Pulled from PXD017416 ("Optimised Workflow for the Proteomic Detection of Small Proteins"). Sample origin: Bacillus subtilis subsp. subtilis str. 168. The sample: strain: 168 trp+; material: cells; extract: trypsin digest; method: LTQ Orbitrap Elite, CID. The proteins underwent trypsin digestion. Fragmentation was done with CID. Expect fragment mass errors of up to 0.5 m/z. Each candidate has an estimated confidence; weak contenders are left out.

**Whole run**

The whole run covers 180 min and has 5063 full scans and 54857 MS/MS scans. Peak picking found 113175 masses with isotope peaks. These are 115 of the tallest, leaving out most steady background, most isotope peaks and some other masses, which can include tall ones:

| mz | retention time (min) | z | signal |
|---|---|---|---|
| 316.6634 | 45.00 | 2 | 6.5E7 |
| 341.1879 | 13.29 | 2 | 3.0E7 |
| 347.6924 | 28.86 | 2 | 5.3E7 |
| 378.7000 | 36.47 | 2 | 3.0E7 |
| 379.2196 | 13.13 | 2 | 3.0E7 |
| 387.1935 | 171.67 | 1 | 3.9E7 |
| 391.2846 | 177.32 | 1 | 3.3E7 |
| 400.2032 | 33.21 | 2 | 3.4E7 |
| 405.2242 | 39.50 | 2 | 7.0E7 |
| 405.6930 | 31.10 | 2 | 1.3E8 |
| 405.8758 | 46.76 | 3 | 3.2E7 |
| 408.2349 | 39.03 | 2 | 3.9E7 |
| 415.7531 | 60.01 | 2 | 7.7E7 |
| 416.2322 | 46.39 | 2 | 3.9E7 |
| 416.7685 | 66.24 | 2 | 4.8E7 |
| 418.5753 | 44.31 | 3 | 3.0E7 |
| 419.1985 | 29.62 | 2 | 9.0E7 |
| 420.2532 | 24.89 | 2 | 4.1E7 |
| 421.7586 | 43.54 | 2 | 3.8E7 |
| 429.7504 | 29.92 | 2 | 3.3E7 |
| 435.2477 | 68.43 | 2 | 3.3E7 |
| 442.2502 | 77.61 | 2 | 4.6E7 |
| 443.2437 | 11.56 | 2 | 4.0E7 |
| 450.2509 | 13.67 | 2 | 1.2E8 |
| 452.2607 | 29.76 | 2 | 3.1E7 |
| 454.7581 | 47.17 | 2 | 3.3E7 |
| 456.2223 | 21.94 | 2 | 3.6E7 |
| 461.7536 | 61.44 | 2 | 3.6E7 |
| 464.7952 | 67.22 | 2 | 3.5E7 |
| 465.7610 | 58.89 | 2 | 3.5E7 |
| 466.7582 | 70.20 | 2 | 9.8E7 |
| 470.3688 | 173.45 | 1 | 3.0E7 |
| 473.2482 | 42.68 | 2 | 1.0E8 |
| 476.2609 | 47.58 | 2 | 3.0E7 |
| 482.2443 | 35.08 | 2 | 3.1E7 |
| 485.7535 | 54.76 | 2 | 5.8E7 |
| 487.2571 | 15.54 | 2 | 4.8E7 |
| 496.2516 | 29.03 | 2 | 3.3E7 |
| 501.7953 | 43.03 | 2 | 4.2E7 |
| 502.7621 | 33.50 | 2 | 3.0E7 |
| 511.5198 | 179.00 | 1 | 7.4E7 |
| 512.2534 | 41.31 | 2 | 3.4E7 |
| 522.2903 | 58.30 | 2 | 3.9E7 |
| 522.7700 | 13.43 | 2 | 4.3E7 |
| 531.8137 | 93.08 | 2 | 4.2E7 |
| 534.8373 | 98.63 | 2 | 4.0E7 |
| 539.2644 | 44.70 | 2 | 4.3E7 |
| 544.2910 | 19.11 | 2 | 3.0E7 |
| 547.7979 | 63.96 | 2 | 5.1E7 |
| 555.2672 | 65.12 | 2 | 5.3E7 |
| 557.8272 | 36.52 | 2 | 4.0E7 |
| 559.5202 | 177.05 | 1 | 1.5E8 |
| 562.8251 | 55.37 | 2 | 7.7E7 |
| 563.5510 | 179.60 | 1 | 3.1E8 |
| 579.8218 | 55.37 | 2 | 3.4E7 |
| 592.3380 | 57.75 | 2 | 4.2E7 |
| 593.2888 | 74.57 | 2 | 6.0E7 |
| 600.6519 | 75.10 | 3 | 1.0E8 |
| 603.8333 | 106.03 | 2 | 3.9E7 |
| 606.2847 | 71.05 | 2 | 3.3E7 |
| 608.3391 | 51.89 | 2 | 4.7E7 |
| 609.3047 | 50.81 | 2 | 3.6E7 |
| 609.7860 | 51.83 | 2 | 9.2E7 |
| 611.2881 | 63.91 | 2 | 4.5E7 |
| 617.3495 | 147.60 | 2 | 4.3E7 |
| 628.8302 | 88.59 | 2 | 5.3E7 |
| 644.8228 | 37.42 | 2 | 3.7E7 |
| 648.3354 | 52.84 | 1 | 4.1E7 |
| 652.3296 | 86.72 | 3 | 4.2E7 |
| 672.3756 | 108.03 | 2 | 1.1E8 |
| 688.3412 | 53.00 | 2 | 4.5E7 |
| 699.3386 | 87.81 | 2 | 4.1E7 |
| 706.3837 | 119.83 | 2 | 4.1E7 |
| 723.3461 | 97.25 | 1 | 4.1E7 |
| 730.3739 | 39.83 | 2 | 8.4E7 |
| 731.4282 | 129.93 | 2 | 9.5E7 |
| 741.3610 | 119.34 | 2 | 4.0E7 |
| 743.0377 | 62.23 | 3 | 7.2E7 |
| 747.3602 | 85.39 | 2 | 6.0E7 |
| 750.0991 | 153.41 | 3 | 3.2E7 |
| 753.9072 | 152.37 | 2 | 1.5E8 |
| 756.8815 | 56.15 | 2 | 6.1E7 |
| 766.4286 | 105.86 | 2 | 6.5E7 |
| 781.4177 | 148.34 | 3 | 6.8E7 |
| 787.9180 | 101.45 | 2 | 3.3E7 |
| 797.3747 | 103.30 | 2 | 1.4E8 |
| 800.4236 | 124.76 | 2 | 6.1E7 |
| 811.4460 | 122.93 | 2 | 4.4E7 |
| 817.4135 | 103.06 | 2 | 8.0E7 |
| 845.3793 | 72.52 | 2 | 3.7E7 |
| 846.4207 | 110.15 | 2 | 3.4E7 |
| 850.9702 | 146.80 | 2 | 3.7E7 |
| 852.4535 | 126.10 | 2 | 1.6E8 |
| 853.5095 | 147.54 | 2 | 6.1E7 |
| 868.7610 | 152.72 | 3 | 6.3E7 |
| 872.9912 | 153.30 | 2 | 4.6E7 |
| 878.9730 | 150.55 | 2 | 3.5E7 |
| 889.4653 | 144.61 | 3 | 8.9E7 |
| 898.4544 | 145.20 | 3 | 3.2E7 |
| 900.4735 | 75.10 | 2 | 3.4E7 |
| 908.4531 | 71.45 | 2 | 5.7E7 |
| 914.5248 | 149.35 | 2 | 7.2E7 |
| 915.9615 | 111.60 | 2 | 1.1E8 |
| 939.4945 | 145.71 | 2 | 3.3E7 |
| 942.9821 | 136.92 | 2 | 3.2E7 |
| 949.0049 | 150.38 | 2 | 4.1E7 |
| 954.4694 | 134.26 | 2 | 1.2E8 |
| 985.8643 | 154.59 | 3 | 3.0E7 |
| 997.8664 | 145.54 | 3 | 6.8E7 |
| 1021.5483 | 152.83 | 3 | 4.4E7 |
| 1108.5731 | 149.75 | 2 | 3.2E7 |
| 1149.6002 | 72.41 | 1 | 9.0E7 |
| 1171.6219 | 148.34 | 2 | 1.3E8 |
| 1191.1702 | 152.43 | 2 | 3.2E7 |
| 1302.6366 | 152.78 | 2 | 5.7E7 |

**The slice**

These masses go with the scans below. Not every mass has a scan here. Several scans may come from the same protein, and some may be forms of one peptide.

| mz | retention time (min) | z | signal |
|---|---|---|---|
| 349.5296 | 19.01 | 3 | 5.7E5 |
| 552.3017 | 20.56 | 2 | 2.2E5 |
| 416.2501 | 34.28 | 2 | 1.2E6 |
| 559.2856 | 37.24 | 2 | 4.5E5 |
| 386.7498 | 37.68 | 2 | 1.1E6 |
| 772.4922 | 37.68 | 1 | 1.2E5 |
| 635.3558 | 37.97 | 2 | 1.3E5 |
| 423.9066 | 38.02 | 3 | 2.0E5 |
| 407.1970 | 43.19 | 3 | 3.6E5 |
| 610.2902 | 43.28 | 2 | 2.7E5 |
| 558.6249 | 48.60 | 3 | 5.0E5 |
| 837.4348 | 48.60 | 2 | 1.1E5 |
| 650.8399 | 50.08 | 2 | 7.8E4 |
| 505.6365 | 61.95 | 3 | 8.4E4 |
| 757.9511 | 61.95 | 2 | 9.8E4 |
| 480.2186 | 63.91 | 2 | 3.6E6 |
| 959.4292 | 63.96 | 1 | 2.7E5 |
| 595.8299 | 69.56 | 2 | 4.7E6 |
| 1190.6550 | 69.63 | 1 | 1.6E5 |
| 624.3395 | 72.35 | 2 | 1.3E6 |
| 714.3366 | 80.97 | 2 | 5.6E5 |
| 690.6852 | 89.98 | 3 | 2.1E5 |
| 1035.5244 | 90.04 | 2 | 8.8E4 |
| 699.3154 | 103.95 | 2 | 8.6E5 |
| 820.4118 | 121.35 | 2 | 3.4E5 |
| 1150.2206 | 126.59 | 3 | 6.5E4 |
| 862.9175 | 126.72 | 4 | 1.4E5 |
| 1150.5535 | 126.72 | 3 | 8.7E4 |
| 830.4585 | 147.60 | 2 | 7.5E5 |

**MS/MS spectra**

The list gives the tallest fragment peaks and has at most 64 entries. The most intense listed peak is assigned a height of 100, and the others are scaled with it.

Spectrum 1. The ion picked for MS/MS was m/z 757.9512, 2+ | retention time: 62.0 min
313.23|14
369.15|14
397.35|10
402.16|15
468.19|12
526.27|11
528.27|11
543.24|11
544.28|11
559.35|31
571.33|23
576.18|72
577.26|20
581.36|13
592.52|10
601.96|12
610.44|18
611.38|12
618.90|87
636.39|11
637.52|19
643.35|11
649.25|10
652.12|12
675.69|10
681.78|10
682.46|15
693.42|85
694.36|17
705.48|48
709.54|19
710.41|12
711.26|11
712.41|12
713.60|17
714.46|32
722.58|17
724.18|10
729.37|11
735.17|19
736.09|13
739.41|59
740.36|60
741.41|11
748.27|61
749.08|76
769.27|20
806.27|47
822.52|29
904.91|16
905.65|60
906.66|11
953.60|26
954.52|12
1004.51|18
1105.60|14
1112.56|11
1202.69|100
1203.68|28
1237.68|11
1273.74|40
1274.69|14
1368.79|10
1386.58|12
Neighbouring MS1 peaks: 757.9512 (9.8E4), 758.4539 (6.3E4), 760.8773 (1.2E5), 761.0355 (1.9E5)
Proposed peptide: KIAPTVVIPYNTAK
Confidence in the match: 99%
Also possible: nothing close
From: Iron(3+)-hydroxamate-binding protein YxeB (yxeB, P54941)
Annotation:
b3 313.23
y11 2+ 601.96
b6 610.44
y12 2+ 637.52
y6 693.42
y6 iso1 694.36
b7 709.54
p-H2O 2+ 749.08
y7 806.27
b8 822.52
y8 905.65
y8 iso1 906.66
y9 1004.51
y10 1105.60
y11 1202.69
y11 iso1 1203.68
y12 1273.74
y12 iso1 1274.69
b13 1368.79

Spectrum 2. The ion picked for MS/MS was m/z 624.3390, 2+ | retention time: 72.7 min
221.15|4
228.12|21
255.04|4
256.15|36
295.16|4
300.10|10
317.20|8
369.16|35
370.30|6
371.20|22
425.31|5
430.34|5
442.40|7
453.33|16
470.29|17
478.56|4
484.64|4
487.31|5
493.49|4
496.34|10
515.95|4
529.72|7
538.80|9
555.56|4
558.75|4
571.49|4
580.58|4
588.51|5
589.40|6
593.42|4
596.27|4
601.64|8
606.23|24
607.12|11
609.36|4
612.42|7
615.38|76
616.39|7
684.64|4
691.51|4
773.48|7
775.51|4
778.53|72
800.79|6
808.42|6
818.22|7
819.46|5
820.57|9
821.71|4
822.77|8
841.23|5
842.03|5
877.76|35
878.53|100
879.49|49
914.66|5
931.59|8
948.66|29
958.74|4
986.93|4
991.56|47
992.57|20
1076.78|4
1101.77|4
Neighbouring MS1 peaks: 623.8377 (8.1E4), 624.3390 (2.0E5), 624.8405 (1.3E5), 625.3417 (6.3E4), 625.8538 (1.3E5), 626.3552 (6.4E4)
Proposed peptide: (+57.02)-GGQAVYNALGLK
Confidence in the match: 55%
Also possible: nothing close
From: Iron(3+)-hydroxamate-binding protein YxeB (yxeB, P54941), if the peptide is right
Annotation:
b3 300.10
y3 317.20
b4 371.20
y4 430.34
a5 442.40
b5-NH3 453.33
b5 470.29
y10 2+ 538.80
y7 778.53
y8 877.76
b9 931.59
y9 948.66
y10 1076.78
b11 1101.77

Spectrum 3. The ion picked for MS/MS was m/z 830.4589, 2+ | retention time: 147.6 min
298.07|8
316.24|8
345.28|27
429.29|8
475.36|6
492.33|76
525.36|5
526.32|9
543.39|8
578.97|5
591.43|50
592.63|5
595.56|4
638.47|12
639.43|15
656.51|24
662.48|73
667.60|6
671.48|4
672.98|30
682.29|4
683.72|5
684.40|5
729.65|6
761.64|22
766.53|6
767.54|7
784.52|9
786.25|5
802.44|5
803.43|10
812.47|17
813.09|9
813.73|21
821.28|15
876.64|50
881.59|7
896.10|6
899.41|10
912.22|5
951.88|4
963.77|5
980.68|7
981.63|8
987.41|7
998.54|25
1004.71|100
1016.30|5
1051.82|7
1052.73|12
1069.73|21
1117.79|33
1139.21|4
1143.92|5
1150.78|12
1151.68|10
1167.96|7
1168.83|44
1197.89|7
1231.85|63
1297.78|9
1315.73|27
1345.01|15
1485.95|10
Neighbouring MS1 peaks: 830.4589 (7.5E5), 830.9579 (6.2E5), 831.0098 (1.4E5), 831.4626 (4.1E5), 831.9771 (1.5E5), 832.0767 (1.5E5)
Proposed peptide: DSIINLQDVAVFGLR
Confidence in the match: 99%
Also possible: nothing close
From: Ribosome biogenesis GTPase A (rbgA, O31743)
Annotation:
b3 316.24
y3 345.28
b4 429.29
y4-NH3 475.36
y4 492.33
b5-H2O 525.36
b5-NH3 526.32
b5 543.39
y5 591.43
b6-H2O 638.47
b6-NH3 639.43
b6 656.51
y6 662.48
y12 2+ 672.98
y13 2+ 729.65
y7 761.64
b7-H2O 766.53
b7-NH3 767.54
b7 784.52
y8 876.64
b8-H2O 881.59
b8 899.41
b9-H2O 980.68
b9-NH3 981.63
b9 998.54
y9 1004.71
b10-H2O 1051.82
b10-NH3 1052.73
b10 1069.73
y10 1117.79
b11-H2O 1150.78
b11 1168.83
y11 1231.85
b12-H2O 1297.78
b12 1315.73
y12 1345.01
b14 1485.95

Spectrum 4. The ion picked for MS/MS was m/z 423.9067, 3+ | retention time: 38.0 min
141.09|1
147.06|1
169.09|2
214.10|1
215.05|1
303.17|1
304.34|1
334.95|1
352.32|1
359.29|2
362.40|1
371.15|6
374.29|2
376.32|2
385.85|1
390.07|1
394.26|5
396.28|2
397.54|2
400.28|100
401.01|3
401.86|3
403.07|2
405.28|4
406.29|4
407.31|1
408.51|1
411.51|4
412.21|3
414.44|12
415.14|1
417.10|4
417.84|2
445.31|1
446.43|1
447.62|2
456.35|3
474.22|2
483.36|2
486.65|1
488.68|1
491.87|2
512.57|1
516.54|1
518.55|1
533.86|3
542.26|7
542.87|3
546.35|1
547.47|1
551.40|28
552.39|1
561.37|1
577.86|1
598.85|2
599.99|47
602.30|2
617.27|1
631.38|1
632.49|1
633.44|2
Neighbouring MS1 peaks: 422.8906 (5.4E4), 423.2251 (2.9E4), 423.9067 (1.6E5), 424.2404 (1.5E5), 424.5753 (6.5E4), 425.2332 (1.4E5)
Proposed peptide: APEKIEQDVIK
Confidence in the match: 99%
Also possible: nothing close
From: Iron(3+)-hydroxamate-binding protein YxeB (yxeB, P54941)
Annotation:
y3 359.29
y10 3+ 400.28
y9 2+ 551.40
y10 2+ 599.99

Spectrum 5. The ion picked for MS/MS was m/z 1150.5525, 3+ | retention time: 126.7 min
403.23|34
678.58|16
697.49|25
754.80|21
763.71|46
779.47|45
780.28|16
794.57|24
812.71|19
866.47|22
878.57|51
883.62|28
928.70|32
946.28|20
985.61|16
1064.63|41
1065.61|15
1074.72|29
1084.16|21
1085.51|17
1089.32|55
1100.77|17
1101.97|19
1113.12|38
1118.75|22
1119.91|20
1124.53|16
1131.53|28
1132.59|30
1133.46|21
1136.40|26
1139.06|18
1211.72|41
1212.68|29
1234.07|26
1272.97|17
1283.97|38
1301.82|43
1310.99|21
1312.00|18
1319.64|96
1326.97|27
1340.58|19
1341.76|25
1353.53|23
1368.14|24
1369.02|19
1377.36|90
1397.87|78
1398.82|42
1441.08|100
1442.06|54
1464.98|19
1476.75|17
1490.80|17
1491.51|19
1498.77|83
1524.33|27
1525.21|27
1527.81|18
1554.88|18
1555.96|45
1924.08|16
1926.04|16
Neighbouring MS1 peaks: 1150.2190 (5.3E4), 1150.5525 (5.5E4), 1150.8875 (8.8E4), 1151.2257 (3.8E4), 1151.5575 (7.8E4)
Proposed peptide: IAGVIDKDATFGIYEN(+0.98)TDKGEFWVFNDNGGR
Confidence in the match: 75%
Also possible: nothing close
From: Iron(3+)-hydroxamate-binding protein YxeB (yxeB, P54941), if the peptide is right
Annotation:
y4 403.23
b7 697.49
y19 3+ 754.80
y13 2+ 763.71
y7 779.47
y7 iso1 780.28
b8-H2O 794.57
b8 812.71
y8 878.57
b9 883.62
y9 1064.63
y9 iso1 1065.61
y29 3+ 1089.32
y30 3+ 1113.12
y19 2+ 1131.53
y10 1211.72
y10 iso1 1212.68
b13 1301.82
y23 2+ 1319.64
y11 1340.58
y24 2+ 1377.36
y12 1397.87
y12 iso1 1398.82
y25 2+ 1441.08
b14 1464.98
y26 2+ 1498.77
b27 2+ 1524.33

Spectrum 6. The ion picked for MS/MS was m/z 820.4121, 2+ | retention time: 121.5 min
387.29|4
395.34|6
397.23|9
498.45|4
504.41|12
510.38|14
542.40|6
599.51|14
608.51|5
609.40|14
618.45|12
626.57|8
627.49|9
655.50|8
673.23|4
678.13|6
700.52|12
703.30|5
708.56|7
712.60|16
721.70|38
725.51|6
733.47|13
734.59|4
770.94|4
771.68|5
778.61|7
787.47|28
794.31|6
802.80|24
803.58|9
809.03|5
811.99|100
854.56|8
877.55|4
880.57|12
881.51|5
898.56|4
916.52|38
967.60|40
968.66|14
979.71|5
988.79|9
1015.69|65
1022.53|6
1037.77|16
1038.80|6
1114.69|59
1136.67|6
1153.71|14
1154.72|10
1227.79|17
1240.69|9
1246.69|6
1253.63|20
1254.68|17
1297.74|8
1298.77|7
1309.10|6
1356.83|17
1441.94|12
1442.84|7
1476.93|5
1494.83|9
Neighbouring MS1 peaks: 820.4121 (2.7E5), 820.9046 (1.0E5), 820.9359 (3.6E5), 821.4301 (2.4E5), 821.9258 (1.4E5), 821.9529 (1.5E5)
Proposed peptide: VVGSGSWSFDNPFLK
Confidence in the match: 99%
Also possible: nothing close
From: Iron(3+)-hydroxamate-binding protein YxeB (yxeB, P54941)
Annotation:
y4 504.41
y5 618.45
b7-H2O 655.50
y13-H2O 2+ 712.60
y13 2+ 721.70
y6 733.47
y6 iso1 734.59
y14 2+ 770.94
y7 880.57
y7 iso1 881.51
y8 967.60
y8 iso1 968.66
b10 1022.53
y9 1153.71
y9 iso1 1154.72
y10 1240.69
y11 1297.74
y11 iso1 1298.77
y13 1441.94
y13 iso1 1442.84

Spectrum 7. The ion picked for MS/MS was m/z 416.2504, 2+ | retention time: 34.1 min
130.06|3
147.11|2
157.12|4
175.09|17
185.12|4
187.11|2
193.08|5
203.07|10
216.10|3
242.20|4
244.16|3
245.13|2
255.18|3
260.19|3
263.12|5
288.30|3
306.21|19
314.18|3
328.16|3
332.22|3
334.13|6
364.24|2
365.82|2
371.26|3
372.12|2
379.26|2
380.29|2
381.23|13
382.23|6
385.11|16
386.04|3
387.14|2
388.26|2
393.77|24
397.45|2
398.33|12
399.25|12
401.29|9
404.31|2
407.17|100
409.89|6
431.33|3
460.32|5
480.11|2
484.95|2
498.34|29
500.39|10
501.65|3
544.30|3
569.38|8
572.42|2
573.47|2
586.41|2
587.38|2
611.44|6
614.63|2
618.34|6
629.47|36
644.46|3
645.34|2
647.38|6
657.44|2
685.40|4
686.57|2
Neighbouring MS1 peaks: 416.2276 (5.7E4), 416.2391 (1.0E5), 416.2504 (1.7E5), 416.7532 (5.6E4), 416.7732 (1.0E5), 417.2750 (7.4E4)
Proposed peptide: TTEVIIR
Confidence in the match: 99%
Also possible: nothing close
From: Ribosome biogenesis GTPase A (rbgA, O31743)
Annotation:
y1-H2O 157.12
y1 or a2 175.09
b2-H2O 185.12
b2 203.07
y2 288.30
y5-H2O 2+ 306.21
b3-H2O 314.18
b3 332.22
y3 401.29
p-H2O 2+ 407.17
b4 431.33
y4 500.39
b5 544.30
y5-H2O 611.44
y5 629.47
b6 657.44

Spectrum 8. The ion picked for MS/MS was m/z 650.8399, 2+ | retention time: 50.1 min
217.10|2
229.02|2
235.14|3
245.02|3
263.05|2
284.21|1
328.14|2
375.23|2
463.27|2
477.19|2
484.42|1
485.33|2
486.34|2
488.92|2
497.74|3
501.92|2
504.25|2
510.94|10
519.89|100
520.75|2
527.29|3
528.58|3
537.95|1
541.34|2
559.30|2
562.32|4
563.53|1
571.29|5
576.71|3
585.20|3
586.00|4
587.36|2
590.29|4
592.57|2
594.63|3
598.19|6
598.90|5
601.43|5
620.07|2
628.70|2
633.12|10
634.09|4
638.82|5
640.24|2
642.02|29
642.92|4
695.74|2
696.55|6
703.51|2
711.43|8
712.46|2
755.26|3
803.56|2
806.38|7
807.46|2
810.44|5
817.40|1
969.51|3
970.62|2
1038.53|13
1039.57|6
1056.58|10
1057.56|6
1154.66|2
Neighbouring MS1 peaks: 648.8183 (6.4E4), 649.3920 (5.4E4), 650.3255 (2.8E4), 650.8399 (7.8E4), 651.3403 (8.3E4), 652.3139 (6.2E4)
Proposed peptide: VYPMVIAQDHK
Confidence in the match: 99%
Also possible: nothing close
From: Phosphoribosylamine--glycine ligase (purD, P12039)
Annotation:
a2 235.14
b2 263.05
y2 284.21
y9-H2O 2+ 510.94
y9 2+ 519.89
y4 527.29
a5 562.32
b5 590.29
y5 598.19
y10 2+ 601.43
p-H2O 2+ 642.02
y6 711.43
y6 iso1 712.46
y7 810.44
y9 1038.53
y9 iso1 1039.57

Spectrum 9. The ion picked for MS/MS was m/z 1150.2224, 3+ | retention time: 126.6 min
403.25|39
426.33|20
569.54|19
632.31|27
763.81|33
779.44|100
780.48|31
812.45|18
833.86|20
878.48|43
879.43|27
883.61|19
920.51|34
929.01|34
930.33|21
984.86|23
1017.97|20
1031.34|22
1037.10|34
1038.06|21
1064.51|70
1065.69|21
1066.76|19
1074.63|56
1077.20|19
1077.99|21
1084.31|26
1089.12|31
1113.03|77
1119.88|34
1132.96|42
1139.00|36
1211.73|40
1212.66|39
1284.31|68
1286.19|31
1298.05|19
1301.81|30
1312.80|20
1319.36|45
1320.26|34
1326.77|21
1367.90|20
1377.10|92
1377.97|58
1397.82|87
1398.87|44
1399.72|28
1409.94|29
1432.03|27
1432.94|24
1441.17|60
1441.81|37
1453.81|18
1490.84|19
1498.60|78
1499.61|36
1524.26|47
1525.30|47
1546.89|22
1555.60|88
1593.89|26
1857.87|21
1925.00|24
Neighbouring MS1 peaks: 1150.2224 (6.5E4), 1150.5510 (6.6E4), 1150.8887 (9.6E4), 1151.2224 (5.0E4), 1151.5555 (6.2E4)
Proposed peptide: IAGVIDKDATFGIYENTDKGEFWVFNDNGGR
Confidence in the match: 99%
Also possible: nothing close
From: Iron(3+)-hydroxamate-binding protein YxeB (yxeB, P54941)
Annotation:
y4 403.25
a5 426.33
y6 632.31
y7 779.44
y7 iso1 780.48
b8 812.45
y8 878.48
y8 iso1 879.43
b9 883.61
b19-H2O 2+ or b19-NH3 2+ 1017.97
y27 3+ 1037.10
y9 1064.51
y9 iso1 1065.69
y18 2+ 1074.63
y29 3+ 1089.12
b21 2+ 1119.88
y10 1211.73
b23 2+ 1286.19
b13 1301.81
y23 2+ 1319.36
b24-H2O 2+ 1326.77
y24-H2O 2+ 1367.90
y24 2+ 1377.10
y12 1397.82
y12 iso1 1398.87
y26 2+ 1498.60
b15 1593.89

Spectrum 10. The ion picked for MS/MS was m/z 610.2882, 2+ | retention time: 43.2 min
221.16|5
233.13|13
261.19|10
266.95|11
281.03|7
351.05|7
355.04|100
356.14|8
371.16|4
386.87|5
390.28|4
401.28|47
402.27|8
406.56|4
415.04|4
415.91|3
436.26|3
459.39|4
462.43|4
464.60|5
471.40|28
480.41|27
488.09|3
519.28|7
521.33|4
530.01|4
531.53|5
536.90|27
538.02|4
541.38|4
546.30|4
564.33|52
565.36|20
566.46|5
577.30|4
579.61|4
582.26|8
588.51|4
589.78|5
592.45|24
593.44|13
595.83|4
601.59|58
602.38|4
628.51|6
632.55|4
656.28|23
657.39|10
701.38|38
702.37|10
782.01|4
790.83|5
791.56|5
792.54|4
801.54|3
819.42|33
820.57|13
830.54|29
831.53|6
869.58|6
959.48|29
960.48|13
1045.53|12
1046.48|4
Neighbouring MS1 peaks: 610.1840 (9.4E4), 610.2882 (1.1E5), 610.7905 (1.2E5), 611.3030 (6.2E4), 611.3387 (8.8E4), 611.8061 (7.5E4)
Proposed peptide: FLEEHYPER
Confidence in the match: 99%
Also possible: nothing close
From: Ribosome biogenesis GTPase A (rbgA, O31743)
Annotation:
a2 233.13
b2 261.19
b3 390.28
y3 401.28
y3 iso1 402.27
y7-H2O 2+ 471.40
y7 2+ 480.41
b4 519.28
y8 2+ 536.90
y4-H2O 546.30
y4 564.33
y4 iso1 565.36
p-H2O 2+ 601.59
b5 656.28
b5 iso1 657.39
y5 701.38
y5 iso1 702.37
b6 819.42
b6 iso1 820.57
y6 830.54
y6 iso1 831.53
y7 959.48
y7 iso1 960.48
b8 1045.53
b8 iso1 1046.48

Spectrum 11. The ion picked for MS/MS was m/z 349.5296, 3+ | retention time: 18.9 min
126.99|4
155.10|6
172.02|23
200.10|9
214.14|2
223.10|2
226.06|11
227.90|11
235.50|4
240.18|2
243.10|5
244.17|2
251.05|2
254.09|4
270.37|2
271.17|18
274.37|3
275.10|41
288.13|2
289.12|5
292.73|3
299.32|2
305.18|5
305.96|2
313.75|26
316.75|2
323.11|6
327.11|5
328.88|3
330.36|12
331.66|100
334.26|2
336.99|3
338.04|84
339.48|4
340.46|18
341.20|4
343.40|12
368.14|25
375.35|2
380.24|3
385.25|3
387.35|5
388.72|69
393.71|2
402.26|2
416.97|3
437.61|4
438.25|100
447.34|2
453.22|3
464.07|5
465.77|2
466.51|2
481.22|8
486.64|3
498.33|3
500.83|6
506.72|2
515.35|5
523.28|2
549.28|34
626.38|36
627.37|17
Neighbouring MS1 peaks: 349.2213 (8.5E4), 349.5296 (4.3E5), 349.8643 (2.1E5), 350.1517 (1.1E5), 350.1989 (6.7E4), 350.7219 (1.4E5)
Proposed peptide: GNVNIPAHPK
Confidence in the match: 99%
Also possible: nothing close
From: Iron(3+)-hydroxamate-binding protein YxeB (yxeB, P54941)
Annotation:
b2 172.02
y2-H2O 226.06
a3 243.10
b3 271.17
y5 2+ 275.10
y6 2+ 331.66
b4-NH3 368.14
b4 385.25
y7 2+ 388.72
y8 2+ 438.25
b5-NH3 481.22
b5 498.33
y5 549.28

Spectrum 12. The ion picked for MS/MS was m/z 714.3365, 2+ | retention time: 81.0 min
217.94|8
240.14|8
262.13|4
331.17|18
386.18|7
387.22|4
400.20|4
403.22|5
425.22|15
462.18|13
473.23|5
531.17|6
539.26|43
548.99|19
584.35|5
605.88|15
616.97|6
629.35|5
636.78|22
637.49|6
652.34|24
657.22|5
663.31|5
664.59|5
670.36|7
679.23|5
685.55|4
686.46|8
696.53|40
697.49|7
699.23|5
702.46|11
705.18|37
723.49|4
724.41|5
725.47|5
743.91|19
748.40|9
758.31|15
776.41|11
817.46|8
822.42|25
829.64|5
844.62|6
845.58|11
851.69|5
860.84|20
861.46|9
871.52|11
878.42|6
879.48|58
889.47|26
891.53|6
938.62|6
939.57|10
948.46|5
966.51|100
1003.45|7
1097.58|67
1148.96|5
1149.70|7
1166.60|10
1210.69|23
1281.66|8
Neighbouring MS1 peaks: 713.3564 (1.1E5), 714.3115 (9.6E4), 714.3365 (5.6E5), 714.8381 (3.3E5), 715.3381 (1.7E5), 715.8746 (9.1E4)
Proposed peptide: GC(+57.02)LMSGGLINYDK
Confidence in the match: 99%
Also possible: nothing close
From: Ribosome biogenesis GTPase A (rbgA, O31743)
Annotation:
b2 217.94
y2 262.13
b3 331.17
y3 425.22
b4 462.18
b5-H2O 531.17
y4 539.26
y11 2+ 605.88
y5 652.34
b7 663.31
p-H2O 2+ 705.18
y6-NH3 or a8 748.40
b8-H2O 758.31
b8 776.41
y7 822.42
y8-H2O or a9 861.46
b9-H2O 871.52
y8 879.48
b9 889.47
y9-H2O 948.46
y9 966.51
b10 1003.45
y10 1097.58
b11 1166.60
y11 1210.69
b12 1281.66

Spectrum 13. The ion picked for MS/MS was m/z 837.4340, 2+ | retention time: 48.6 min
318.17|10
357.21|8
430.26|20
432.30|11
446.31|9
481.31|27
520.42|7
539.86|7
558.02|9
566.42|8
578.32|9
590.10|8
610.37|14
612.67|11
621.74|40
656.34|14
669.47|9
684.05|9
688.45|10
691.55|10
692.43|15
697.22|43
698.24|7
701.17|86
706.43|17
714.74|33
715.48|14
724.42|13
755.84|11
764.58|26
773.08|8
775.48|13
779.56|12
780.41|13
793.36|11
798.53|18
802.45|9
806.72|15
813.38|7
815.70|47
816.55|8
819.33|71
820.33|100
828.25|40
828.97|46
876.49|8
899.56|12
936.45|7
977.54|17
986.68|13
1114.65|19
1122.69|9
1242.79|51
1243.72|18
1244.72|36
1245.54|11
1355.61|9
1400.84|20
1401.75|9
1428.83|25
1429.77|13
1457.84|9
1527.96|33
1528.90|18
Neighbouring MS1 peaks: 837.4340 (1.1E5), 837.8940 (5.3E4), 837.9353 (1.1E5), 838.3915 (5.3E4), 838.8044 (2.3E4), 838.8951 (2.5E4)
Proposed peptide: TGDRPGITTSQQWVK
Confidence in the match: 99%
Also possible: nothing close
From: Ribosome biogenesis GTPase A (rbgA, O31743)
Annotation:
b4 430.26
y3 432.30
b11 2+ 558.02
b6-H2O 566.42
a7 669.47
y5 688.45
y12 2+ 701.17
b14 2+ 764.58
y6 775.48
b8-H2O 780.41
b8 798.53
p-H2O 2+ 828.25
y7 876.49
b9 899.56
y8 977.54
b10 986.68
b11 1114.65
b12 1242.79
b12 iso1 1243.72
y11 1244.72
y11 iso1 1245.54
y12 1400.84
y12 iso1 1401.75
b13 1428.83
b13 iso1 1429.77
b14 1527.96
b14 iso1 1528.90

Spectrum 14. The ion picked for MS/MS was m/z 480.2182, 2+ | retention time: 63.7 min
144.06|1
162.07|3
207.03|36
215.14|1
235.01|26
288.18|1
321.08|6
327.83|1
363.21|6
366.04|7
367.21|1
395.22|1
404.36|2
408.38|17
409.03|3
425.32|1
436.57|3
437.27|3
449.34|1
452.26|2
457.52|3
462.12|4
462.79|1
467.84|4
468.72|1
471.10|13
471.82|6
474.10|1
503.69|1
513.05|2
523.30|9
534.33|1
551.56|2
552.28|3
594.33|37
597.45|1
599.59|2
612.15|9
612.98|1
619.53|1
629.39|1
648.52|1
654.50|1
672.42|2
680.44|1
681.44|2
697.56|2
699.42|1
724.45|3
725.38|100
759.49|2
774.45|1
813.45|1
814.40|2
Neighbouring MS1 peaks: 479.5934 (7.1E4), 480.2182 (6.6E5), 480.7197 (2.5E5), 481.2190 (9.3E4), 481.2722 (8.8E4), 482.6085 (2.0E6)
Proposed peptide: SFMADFNK
Confidence in the match: 99%
Also possible: nothing close
From: Iron(3+)-hydroxamate-binding protein YxeB (yxeB, P54941)
Annotation:
a2 207.03
b2 235.01
y6 2+ 363.21
y3 408.38
b4 437.27
p-H2O 2+ 471.10
y4 523.30
b5 552.28
y5 594.33
y6 725.38

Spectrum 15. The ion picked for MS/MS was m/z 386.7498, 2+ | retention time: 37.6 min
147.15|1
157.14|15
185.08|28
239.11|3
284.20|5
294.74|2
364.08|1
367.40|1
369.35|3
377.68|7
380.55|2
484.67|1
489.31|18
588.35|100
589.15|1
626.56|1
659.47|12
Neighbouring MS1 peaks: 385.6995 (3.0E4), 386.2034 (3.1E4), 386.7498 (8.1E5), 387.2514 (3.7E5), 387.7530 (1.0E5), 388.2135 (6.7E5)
Proposed peptide: LAVTGAIK
Confidence in the match: 99%
Also possible: nothing close
From: Ribosome biogenesis GTPase A (rbgA, O31743)
Annotation:
y1 147.15
a2 157.14
b2 185.08
b3 284.20
y6 2+ 294.74
p-H2O 2+ 377.68
y5 489.31
y6 588.35
y7 659.47

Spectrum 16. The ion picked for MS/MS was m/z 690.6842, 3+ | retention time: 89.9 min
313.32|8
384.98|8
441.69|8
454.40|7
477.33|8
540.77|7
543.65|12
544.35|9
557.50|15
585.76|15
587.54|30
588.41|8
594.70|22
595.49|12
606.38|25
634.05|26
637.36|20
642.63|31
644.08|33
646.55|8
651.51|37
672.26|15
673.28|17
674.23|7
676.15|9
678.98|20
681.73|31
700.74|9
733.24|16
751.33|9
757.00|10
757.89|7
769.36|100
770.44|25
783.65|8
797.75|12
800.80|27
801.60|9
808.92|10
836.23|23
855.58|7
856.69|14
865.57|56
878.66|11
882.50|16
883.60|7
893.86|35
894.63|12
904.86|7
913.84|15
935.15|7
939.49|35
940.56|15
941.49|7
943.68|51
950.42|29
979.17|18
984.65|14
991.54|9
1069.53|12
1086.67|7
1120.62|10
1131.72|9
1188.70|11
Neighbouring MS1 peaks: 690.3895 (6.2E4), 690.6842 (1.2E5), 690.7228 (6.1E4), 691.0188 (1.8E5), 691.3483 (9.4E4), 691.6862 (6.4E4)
Proposed peptide: IAGVIDKDATFGIYENTDK
Confidence in the match: 99%
Also possible: nothing close
From: Iron(3+)-hydroxamate-binding protein YxeB (yxeB, P54941)
Annotation:
a4 313.32
y7 2+ 441.69
b5 454.40
y4 477.33
b11-H2O 2+ 557.50
y10 2+ or b12 2+ 594.70
y5 606.38
b13-H2O 2+ 642.63
b13 2+ 651.51
b14 2+ 733.24
y13 2+ or y6-H2O 751.33
y6 769.36
y6 iso1 770.44
b15 2+ 797.75
y14 2+ 808.92
y15 2+ 865.57
y7 882.50
b17 2+ 904.86
y8 939.49
y8 iso1 940.56
y17 2+ 943.68
y18 2+ 979.17
b10 984.65
y9 1086.67
b11 1131.72
b12 1188.70

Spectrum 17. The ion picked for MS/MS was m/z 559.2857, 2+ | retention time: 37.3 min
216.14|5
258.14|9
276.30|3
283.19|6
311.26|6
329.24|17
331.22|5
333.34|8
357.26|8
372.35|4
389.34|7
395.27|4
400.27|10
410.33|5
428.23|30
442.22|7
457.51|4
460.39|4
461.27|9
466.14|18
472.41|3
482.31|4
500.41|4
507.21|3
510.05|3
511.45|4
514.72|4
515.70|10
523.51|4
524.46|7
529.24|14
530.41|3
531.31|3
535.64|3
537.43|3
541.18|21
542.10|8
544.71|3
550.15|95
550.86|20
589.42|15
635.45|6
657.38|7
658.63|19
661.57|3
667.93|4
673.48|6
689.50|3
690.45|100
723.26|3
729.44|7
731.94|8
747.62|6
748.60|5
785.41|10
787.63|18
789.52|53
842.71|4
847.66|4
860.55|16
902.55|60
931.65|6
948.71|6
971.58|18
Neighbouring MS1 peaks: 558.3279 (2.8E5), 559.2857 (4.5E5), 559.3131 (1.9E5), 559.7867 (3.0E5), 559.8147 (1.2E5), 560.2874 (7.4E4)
Proposed peptide: ADAAVTQQWK
Confidence in the match: 99%
Also possible: nothing close
From: Ribosome biogenesis GTPase A (rbgA, O31743)
Annotation:
b3 258.14
b4-H2O 311.26
b4 329.24
y2 333.34
y6 2+ 395.27
a5 400.27
b5-H2O 410.33
b5 428.23
y3 461.27
b6 529.24
b6 iso1 530.41
p-H2O 2+ 550.15
y4 589.42
b7 657.38
y5-NH3 673.48
y5 690.45
b8 785.41
y6 789.52
y7 860.55
y8 931.65
b9 971.58

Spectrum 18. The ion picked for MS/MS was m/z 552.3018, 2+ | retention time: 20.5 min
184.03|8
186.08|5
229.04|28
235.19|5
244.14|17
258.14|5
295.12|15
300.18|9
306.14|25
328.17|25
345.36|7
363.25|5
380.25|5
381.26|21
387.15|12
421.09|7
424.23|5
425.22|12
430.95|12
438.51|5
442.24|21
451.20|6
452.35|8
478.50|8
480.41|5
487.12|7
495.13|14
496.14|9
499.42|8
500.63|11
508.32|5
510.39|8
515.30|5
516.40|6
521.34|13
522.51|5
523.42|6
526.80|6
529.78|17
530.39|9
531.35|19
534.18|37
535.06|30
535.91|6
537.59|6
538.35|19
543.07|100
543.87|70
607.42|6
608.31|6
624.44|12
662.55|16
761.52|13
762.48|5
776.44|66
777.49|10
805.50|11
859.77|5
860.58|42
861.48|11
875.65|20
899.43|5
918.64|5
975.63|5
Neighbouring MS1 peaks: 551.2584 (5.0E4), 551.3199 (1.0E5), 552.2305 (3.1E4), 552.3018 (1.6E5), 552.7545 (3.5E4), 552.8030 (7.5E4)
Compared with scan 11, the neutral mass is about 57.02 Da heavier. Recurring here: that scan's y8 2+. Moved by the same mass: scan 11's b2 to 229.04, b3 to 328.17, b4 to 442.24.
Proposed peptide: (+57.02)-GNVNIPAHPK
Confidence in the match: 60%
Also possible: nothing close
From: Iron(3+)-hydroxamate-binding protein YxeB (yxeB, P54941), if the peptide is right
Annotation:
b2 229.04
y2 244.14
a3 300.18
b3 328.17
y3-H2O 363.25
y3 381.26
b4-H2O 424.23
b4-NH3 425.22
b8 2+ 430.95
y8 2+ 438.51
b4 442.24
y4 452.35
b5-NH3 538.35
p-H2O 2+ 543.07
y6 662.55
y7 776.44
y7 iso1 777.49
b8 860.58
b8 iso1 861.48
y8 875.65

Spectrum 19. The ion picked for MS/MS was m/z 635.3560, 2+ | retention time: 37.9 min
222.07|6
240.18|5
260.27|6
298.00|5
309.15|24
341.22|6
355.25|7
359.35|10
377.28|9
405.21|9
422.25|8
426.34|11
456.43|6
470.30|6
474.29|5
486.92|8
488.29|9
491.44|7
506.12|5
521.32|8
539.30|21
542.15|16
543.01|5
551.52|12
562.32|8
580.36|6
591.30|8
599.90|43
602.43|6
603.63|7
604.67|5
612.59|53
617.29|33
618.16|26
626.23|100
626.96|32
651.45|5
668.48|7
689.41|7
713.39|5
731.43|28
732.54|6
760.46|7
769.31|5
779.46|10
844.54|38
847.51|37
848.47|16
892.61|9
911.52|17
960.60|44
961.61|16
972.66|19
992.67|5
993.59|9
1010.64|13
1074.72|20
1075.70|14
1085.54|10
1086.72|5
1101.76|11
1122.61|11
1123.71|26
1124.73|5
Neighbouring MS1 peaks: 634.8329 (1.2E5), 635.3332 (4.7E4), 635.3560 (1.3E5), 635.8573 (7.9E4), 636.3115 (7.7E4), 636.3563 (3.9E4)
The same neutral mass as scan 4, in a different charge state and at about the same time. The peaks in common include scan 4's y3, y9 2+ and y10 2+.
Proposed peptide: APEKIEQDVIK
Confidence in the match: 99%
Also possible: nothing close
From: Iron(3+)-hydroxamate-binding protein YxeB (yxeB, P54941)
Annotation:
y2 260.27
y3 359.35
b4 426.34
y4 474.29
y8 2+ 486.92
b5-H2O 521.32
b5 539.30
y9 2+ 551.52
y10 2+ 599.90
y5 602.43
p-H2O 2+ 626.23
b6-NH3 651.45
b6 668.48
y6-H2O 713.39
y6 731.43
y6 iso1 732.54
b7-NH3 779.46
y7 844.54
b8 911.52
y8 972.66
b9-H2O 992.67
b9-NH3 993.59
b9 1010.64
y9 1101.76
b10 1123.71
b10 iso1 1124.73

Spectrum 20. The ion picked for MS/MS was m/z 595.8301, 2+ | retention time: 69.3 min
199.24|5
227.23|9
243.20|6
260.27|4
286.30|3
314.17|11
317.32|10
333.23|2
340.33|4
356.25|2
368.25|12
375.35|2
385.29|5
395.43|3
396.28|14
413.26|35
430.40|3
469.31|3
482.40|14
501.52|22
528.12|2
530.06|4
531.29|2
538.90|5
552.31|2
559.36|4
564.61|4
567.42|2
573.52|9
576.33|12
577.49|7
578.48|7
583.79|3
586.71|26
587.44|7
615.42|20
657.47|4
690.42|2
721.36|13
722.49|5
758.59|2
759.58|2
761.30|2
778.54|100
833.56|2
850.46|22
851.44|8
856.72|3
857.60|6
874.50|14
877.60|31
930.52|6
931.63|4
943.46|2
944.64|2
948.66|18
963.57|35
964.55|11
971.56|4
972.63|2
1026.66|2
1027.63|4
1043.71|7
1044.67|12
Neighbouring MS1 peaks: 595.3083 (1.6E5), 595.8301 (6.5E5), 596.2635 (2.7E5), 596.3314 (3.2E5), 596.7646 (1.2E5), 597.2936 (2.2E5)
Proposed peptide: GGQAVYNALGLK
Confidence in the match: 99%
Also possible: nothing close
From: Iron(3+)-hydroxamate-binding protein YxeB (yxeB, P54941)
Annotation:
y2 260.27
a4 286.30
b4 314.17
y3 317.32
a5 385.29
b5-H2O 395.43
b5-NH3 396.28
b5 413.26
y4 430.40
y5 501.52
y10 2+ 538.90
b6-NH3 559.36
b6 576.33
p-H2O 2+ 586.71
y6 615.42
b7 690.42
y7 778.54
b9-NH3 857.60
b9 874.50
y8 877.60
y9 948.66
b11-H2O 1026.66
b11-NH3 1027.63
b11 1044.67

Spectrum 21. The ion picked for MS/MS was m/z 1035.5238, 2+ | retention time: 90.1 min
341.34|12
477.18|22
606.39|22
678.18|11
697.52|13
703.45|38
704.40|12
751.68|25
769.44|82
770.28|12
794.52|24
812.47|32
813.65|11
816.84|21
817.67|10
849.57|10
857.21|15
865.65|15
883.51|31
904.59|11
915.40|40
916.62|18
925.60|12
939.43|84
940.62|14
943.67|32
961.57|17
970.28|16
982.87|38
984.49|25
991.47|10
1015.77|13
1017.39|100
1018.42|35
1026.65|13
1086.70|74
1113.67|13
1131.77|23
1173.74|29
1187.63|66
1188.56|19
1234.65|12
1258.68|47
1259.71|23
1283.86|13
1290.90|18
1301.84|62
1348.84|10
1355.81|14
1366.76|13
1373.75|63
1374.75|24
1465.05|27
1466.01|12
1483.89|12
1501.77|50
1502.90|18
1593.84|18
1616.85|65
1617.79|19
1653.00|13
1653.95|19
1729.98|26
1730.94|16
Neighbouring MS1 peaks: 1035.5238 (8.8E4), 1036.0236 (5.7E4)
The same neutral mass as scan 16, in a different charge state and at about the same time. The peaks in common include scan 16's b10, b11, y4, y5, y6, y8, y9 and y17 2+.
Proposed peptide: IAGVIDKDATFGIYENTDK
Confidence in the match: 99%
Also possible: nothing close
From: Iron(3+)-hydroxamate-binding protein YxeB (yxeB, P54941)
Annotation:
b4 341.34
y4 477.18
y5 606.39
b7 697.52
y13 2+ 751.68
y6 769.44
y6 iso1 770.28
b8-H2O 794.52
b8 812.47
b8 iso1 813.65
b9-H2O or y15 2+ 865.65
b9 883.51
y16 2+ 915.40
y8 939.43
y8 iso1 940.62
y17 2+ 943.67
b10 984.49
p-H2O 2+ 1026.65
y9 1086.70
b11-H2O 1113.67
b11 1131.77
y10 1187.63
y10 iso1 1188.56
y11 1258.68
y11 iso1 1259.71
b13-H2O 1283.86
b13 1301.84
y12 1373.75
y12 iso1 1374.75
b14 1465.05
b14 iso1 1466.01
y13-H2O 1483.89
y13 1501.77
y13 iso1 1502.90
b15 1593.84
y14 1616.85
y14 iso1 1617.79
y15 1729.98
y15 iso1 1730.94

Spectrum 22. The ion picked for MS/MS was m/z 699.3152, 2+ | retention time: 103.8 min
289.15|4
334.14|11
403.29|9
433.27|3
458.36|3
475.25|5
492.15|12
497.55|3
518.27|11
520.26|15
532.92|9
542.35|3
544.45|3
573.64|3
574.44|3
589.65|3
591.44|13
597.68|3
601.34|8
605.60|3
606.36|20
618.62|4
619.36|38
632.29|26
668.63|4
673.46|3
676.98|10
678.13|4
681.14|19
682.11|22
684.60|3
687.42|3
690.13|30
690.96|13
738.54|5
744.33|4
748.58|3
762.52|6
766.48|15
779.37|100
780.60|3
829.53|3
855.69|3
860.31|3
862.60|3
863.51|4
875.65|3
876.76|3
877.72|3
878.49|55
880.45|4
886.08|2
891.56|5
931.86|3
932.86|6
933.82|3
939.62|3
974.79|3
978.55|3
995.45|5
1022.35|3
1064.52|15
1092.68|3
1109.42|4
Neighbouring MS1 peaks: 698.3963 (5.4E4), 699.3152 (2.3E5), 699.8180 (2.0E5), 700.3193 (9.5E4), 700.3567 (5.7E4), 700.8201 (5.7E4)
Relative to scan 9, this peptide measures about 2051.03 Da lighter. Recurring here: scan 9's y4, y6, y7, y8 and y9.
Proposed peptide: GEFWVFNDNGGR
Confidence in the match: 99%
Also possible: nothing close
From: Iron(3+)-hydroxamate-binding protein YxeB (yxeB, P54941)
Annotation:
y3 289.15
b3 334.14
y4 403.29
a4 492.15
y5 518.27
b4 520.26
y9 2+ 532.92
a5 591.44
b5-H2O 601.34
y10 2+ 606.36
b5 619.36
y6 632.29
p-H2O 2+ 690.13
b6 766.48
y7 779.37
y8 878.49
b7 880.45
b8 995.45
y9 1064.52
b9 1109.42

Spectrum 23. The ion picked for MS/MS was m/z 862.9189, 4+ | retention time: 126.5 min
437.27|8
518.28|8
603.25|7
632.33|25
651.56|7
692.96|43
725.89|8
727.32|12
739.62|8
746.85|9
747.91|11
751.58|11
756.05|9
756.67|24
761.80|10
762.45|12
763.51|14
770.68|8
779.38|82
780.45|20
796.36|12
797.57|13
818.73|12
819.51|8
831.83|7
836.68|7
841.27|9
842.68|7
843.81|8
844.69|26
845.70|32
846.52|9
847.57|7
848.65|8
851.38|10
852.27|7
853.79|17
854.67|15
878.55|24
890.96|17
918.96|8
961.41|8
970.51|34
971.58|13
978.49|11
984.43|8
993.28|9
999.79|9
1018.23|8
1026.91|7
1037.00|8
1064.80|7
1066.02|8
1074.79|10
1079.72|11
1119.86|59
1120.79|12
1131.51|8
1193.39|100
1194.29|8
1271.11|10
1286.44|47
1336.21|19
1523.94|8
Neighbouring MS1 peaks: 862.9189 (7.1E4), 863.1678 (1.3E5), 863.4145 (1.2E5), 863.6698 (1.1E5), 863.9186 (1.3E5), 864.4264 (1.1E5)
The same neutral mass as scan 9, in a different charge state and at about the same time. The peaks in common include that scan's b21 2+, b23 2+, y6, y7, y8, y18 2+ and y27 3+.
Proposed peptide: IAGVIDKDATFGIYENTDKGEFWVFNDNGGR
Confidence in the match: 99%
Also possible: nothing close
From: Iron(3+)-hydroxamate-binding protein YxeB (yxeB, P54941)
Annotation:
y5 518.28
y6 632.33
b13 2+ 651.56
b21 3+ 746.85
y7-NH3 762.45
y13 2+ 763.51
y7 779.38
y7 iso1 780.45
b15 2+ 797.57
b16-H2O 2+ 845.70
y8 878.55
b24 3+ 890.96
y17 2+ 993.28
b19 2+ 1026.91
y27 3+ 1037.00
y18 2+ 1074.79
b21 2+ 1119.86
b11 or y19 2+ 1131.51
b22 2+ 1193.39
b23 2+ 1286.44
b27 2+ 1523.94

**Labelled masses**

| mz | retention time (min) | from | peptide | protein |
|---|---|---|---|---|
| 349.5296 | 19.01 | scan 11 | GNVNIPAHPK | yxeB |
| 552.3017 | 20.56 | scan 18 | (+57.02)-GNVNIPAHPK (uncertain) | yxeB, if the peptide is right |
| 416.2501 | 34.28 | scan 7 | TTEVIIR | rbgA |
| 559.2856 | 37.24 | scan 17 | ADAAVTQQWK | rbgA |
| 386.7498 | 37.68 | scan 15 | LAVTGAIK | rbgA |
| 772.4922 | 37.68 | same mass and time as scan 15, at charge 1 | LAVTGAIK | rbgA |
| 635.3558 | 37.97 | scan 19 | APEKIEQDVIK | yxeB |
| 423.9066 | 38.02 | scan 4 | APEKIEQDVIK | yxeB |
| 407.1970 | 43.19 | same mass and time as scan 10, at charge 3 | FLEEHYPER | rbgA |
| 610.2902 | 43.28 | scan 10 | FLEEHYPER | rbgA |
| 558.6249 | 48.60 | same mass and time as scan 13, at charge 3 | TGDRPGITTSQQWVK | rbgA |
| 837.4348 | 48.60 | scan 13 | TGDRPGITTSQQWVK | rbgA |
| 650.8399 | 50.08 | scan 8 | VYPMVIAQDHK | purD |
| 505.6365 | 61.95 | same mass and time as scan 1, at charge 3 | KIAPTVVIPYNTAK | yxeB |
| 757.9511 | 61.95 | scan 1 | KIAPTVVIPYNTAK | yxeB |
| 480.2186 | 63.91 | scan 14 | SFMADFNK | yxeB |
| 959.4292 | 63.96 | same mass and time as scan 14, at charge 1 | SFMADFNK | yxeB |
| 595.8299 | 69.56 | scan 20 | GGQAVYNALGLK | yxeB |
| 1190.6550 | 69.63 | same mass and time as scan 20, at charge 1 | GGQAVYNALGLK | yxeB |
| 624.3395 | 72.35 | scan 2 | (+57.02)-GGQAVYNALGLK (uncertain) | yxeB, if the peptide is right |
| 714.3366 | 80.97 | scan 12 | GC(+57.02)LMSGGLINYDK | rbgA |
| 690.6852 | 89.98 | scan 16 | IAGVIDKDATFGIYENTDK | yxeB |
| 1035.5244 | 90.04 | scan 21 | IAGVIDKDATFGIYENTDK | yxeB |
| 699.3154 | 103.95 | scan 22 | GEFWVFNDNGGR | yxeB |
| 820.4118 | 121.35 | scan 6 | VVGSGSWSFDNPFLK | yxeB |
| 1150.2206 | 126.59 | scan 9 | IAGVIDKDATFGIYENTDKGEFWVFNDNGGR | yxeB |
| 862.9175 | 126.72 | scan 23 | IAGVIDKDATFGIYENTDKGEFWVFNDNGGR | yxeB |
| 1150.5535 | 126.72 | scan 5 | IAGVIDKDATFGIYEN(+0.98)TDKGEFWVFNDNGGR (uncertain) | yxeB, if the peptide is right |
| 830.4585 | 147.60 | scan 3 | DSIINLQDVAVFGLR | rbgA |

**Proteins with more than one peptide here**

- Scans 1, 4, 6, 9, 11, 14, 16, 19, 20, 21, 22 and 23: 9 peptides of Iron(3+)-hydroxamate-binding protein YxeB (yxeB, P54941). These scans cover residues 48-57, 75-89, 128-141, 162-169 and 178-231 of its 321 residues. Scans 2, 5 and 18 may belong here too.
- Scans 3, 7, 10, 12, 13, 15 and 17: 7 peptides of Ribosome biogenesis GTPase A (rbgA, O31743). These scans cover residues 63-72, 148-162, 189-220 and 246-265 of its 282 residues.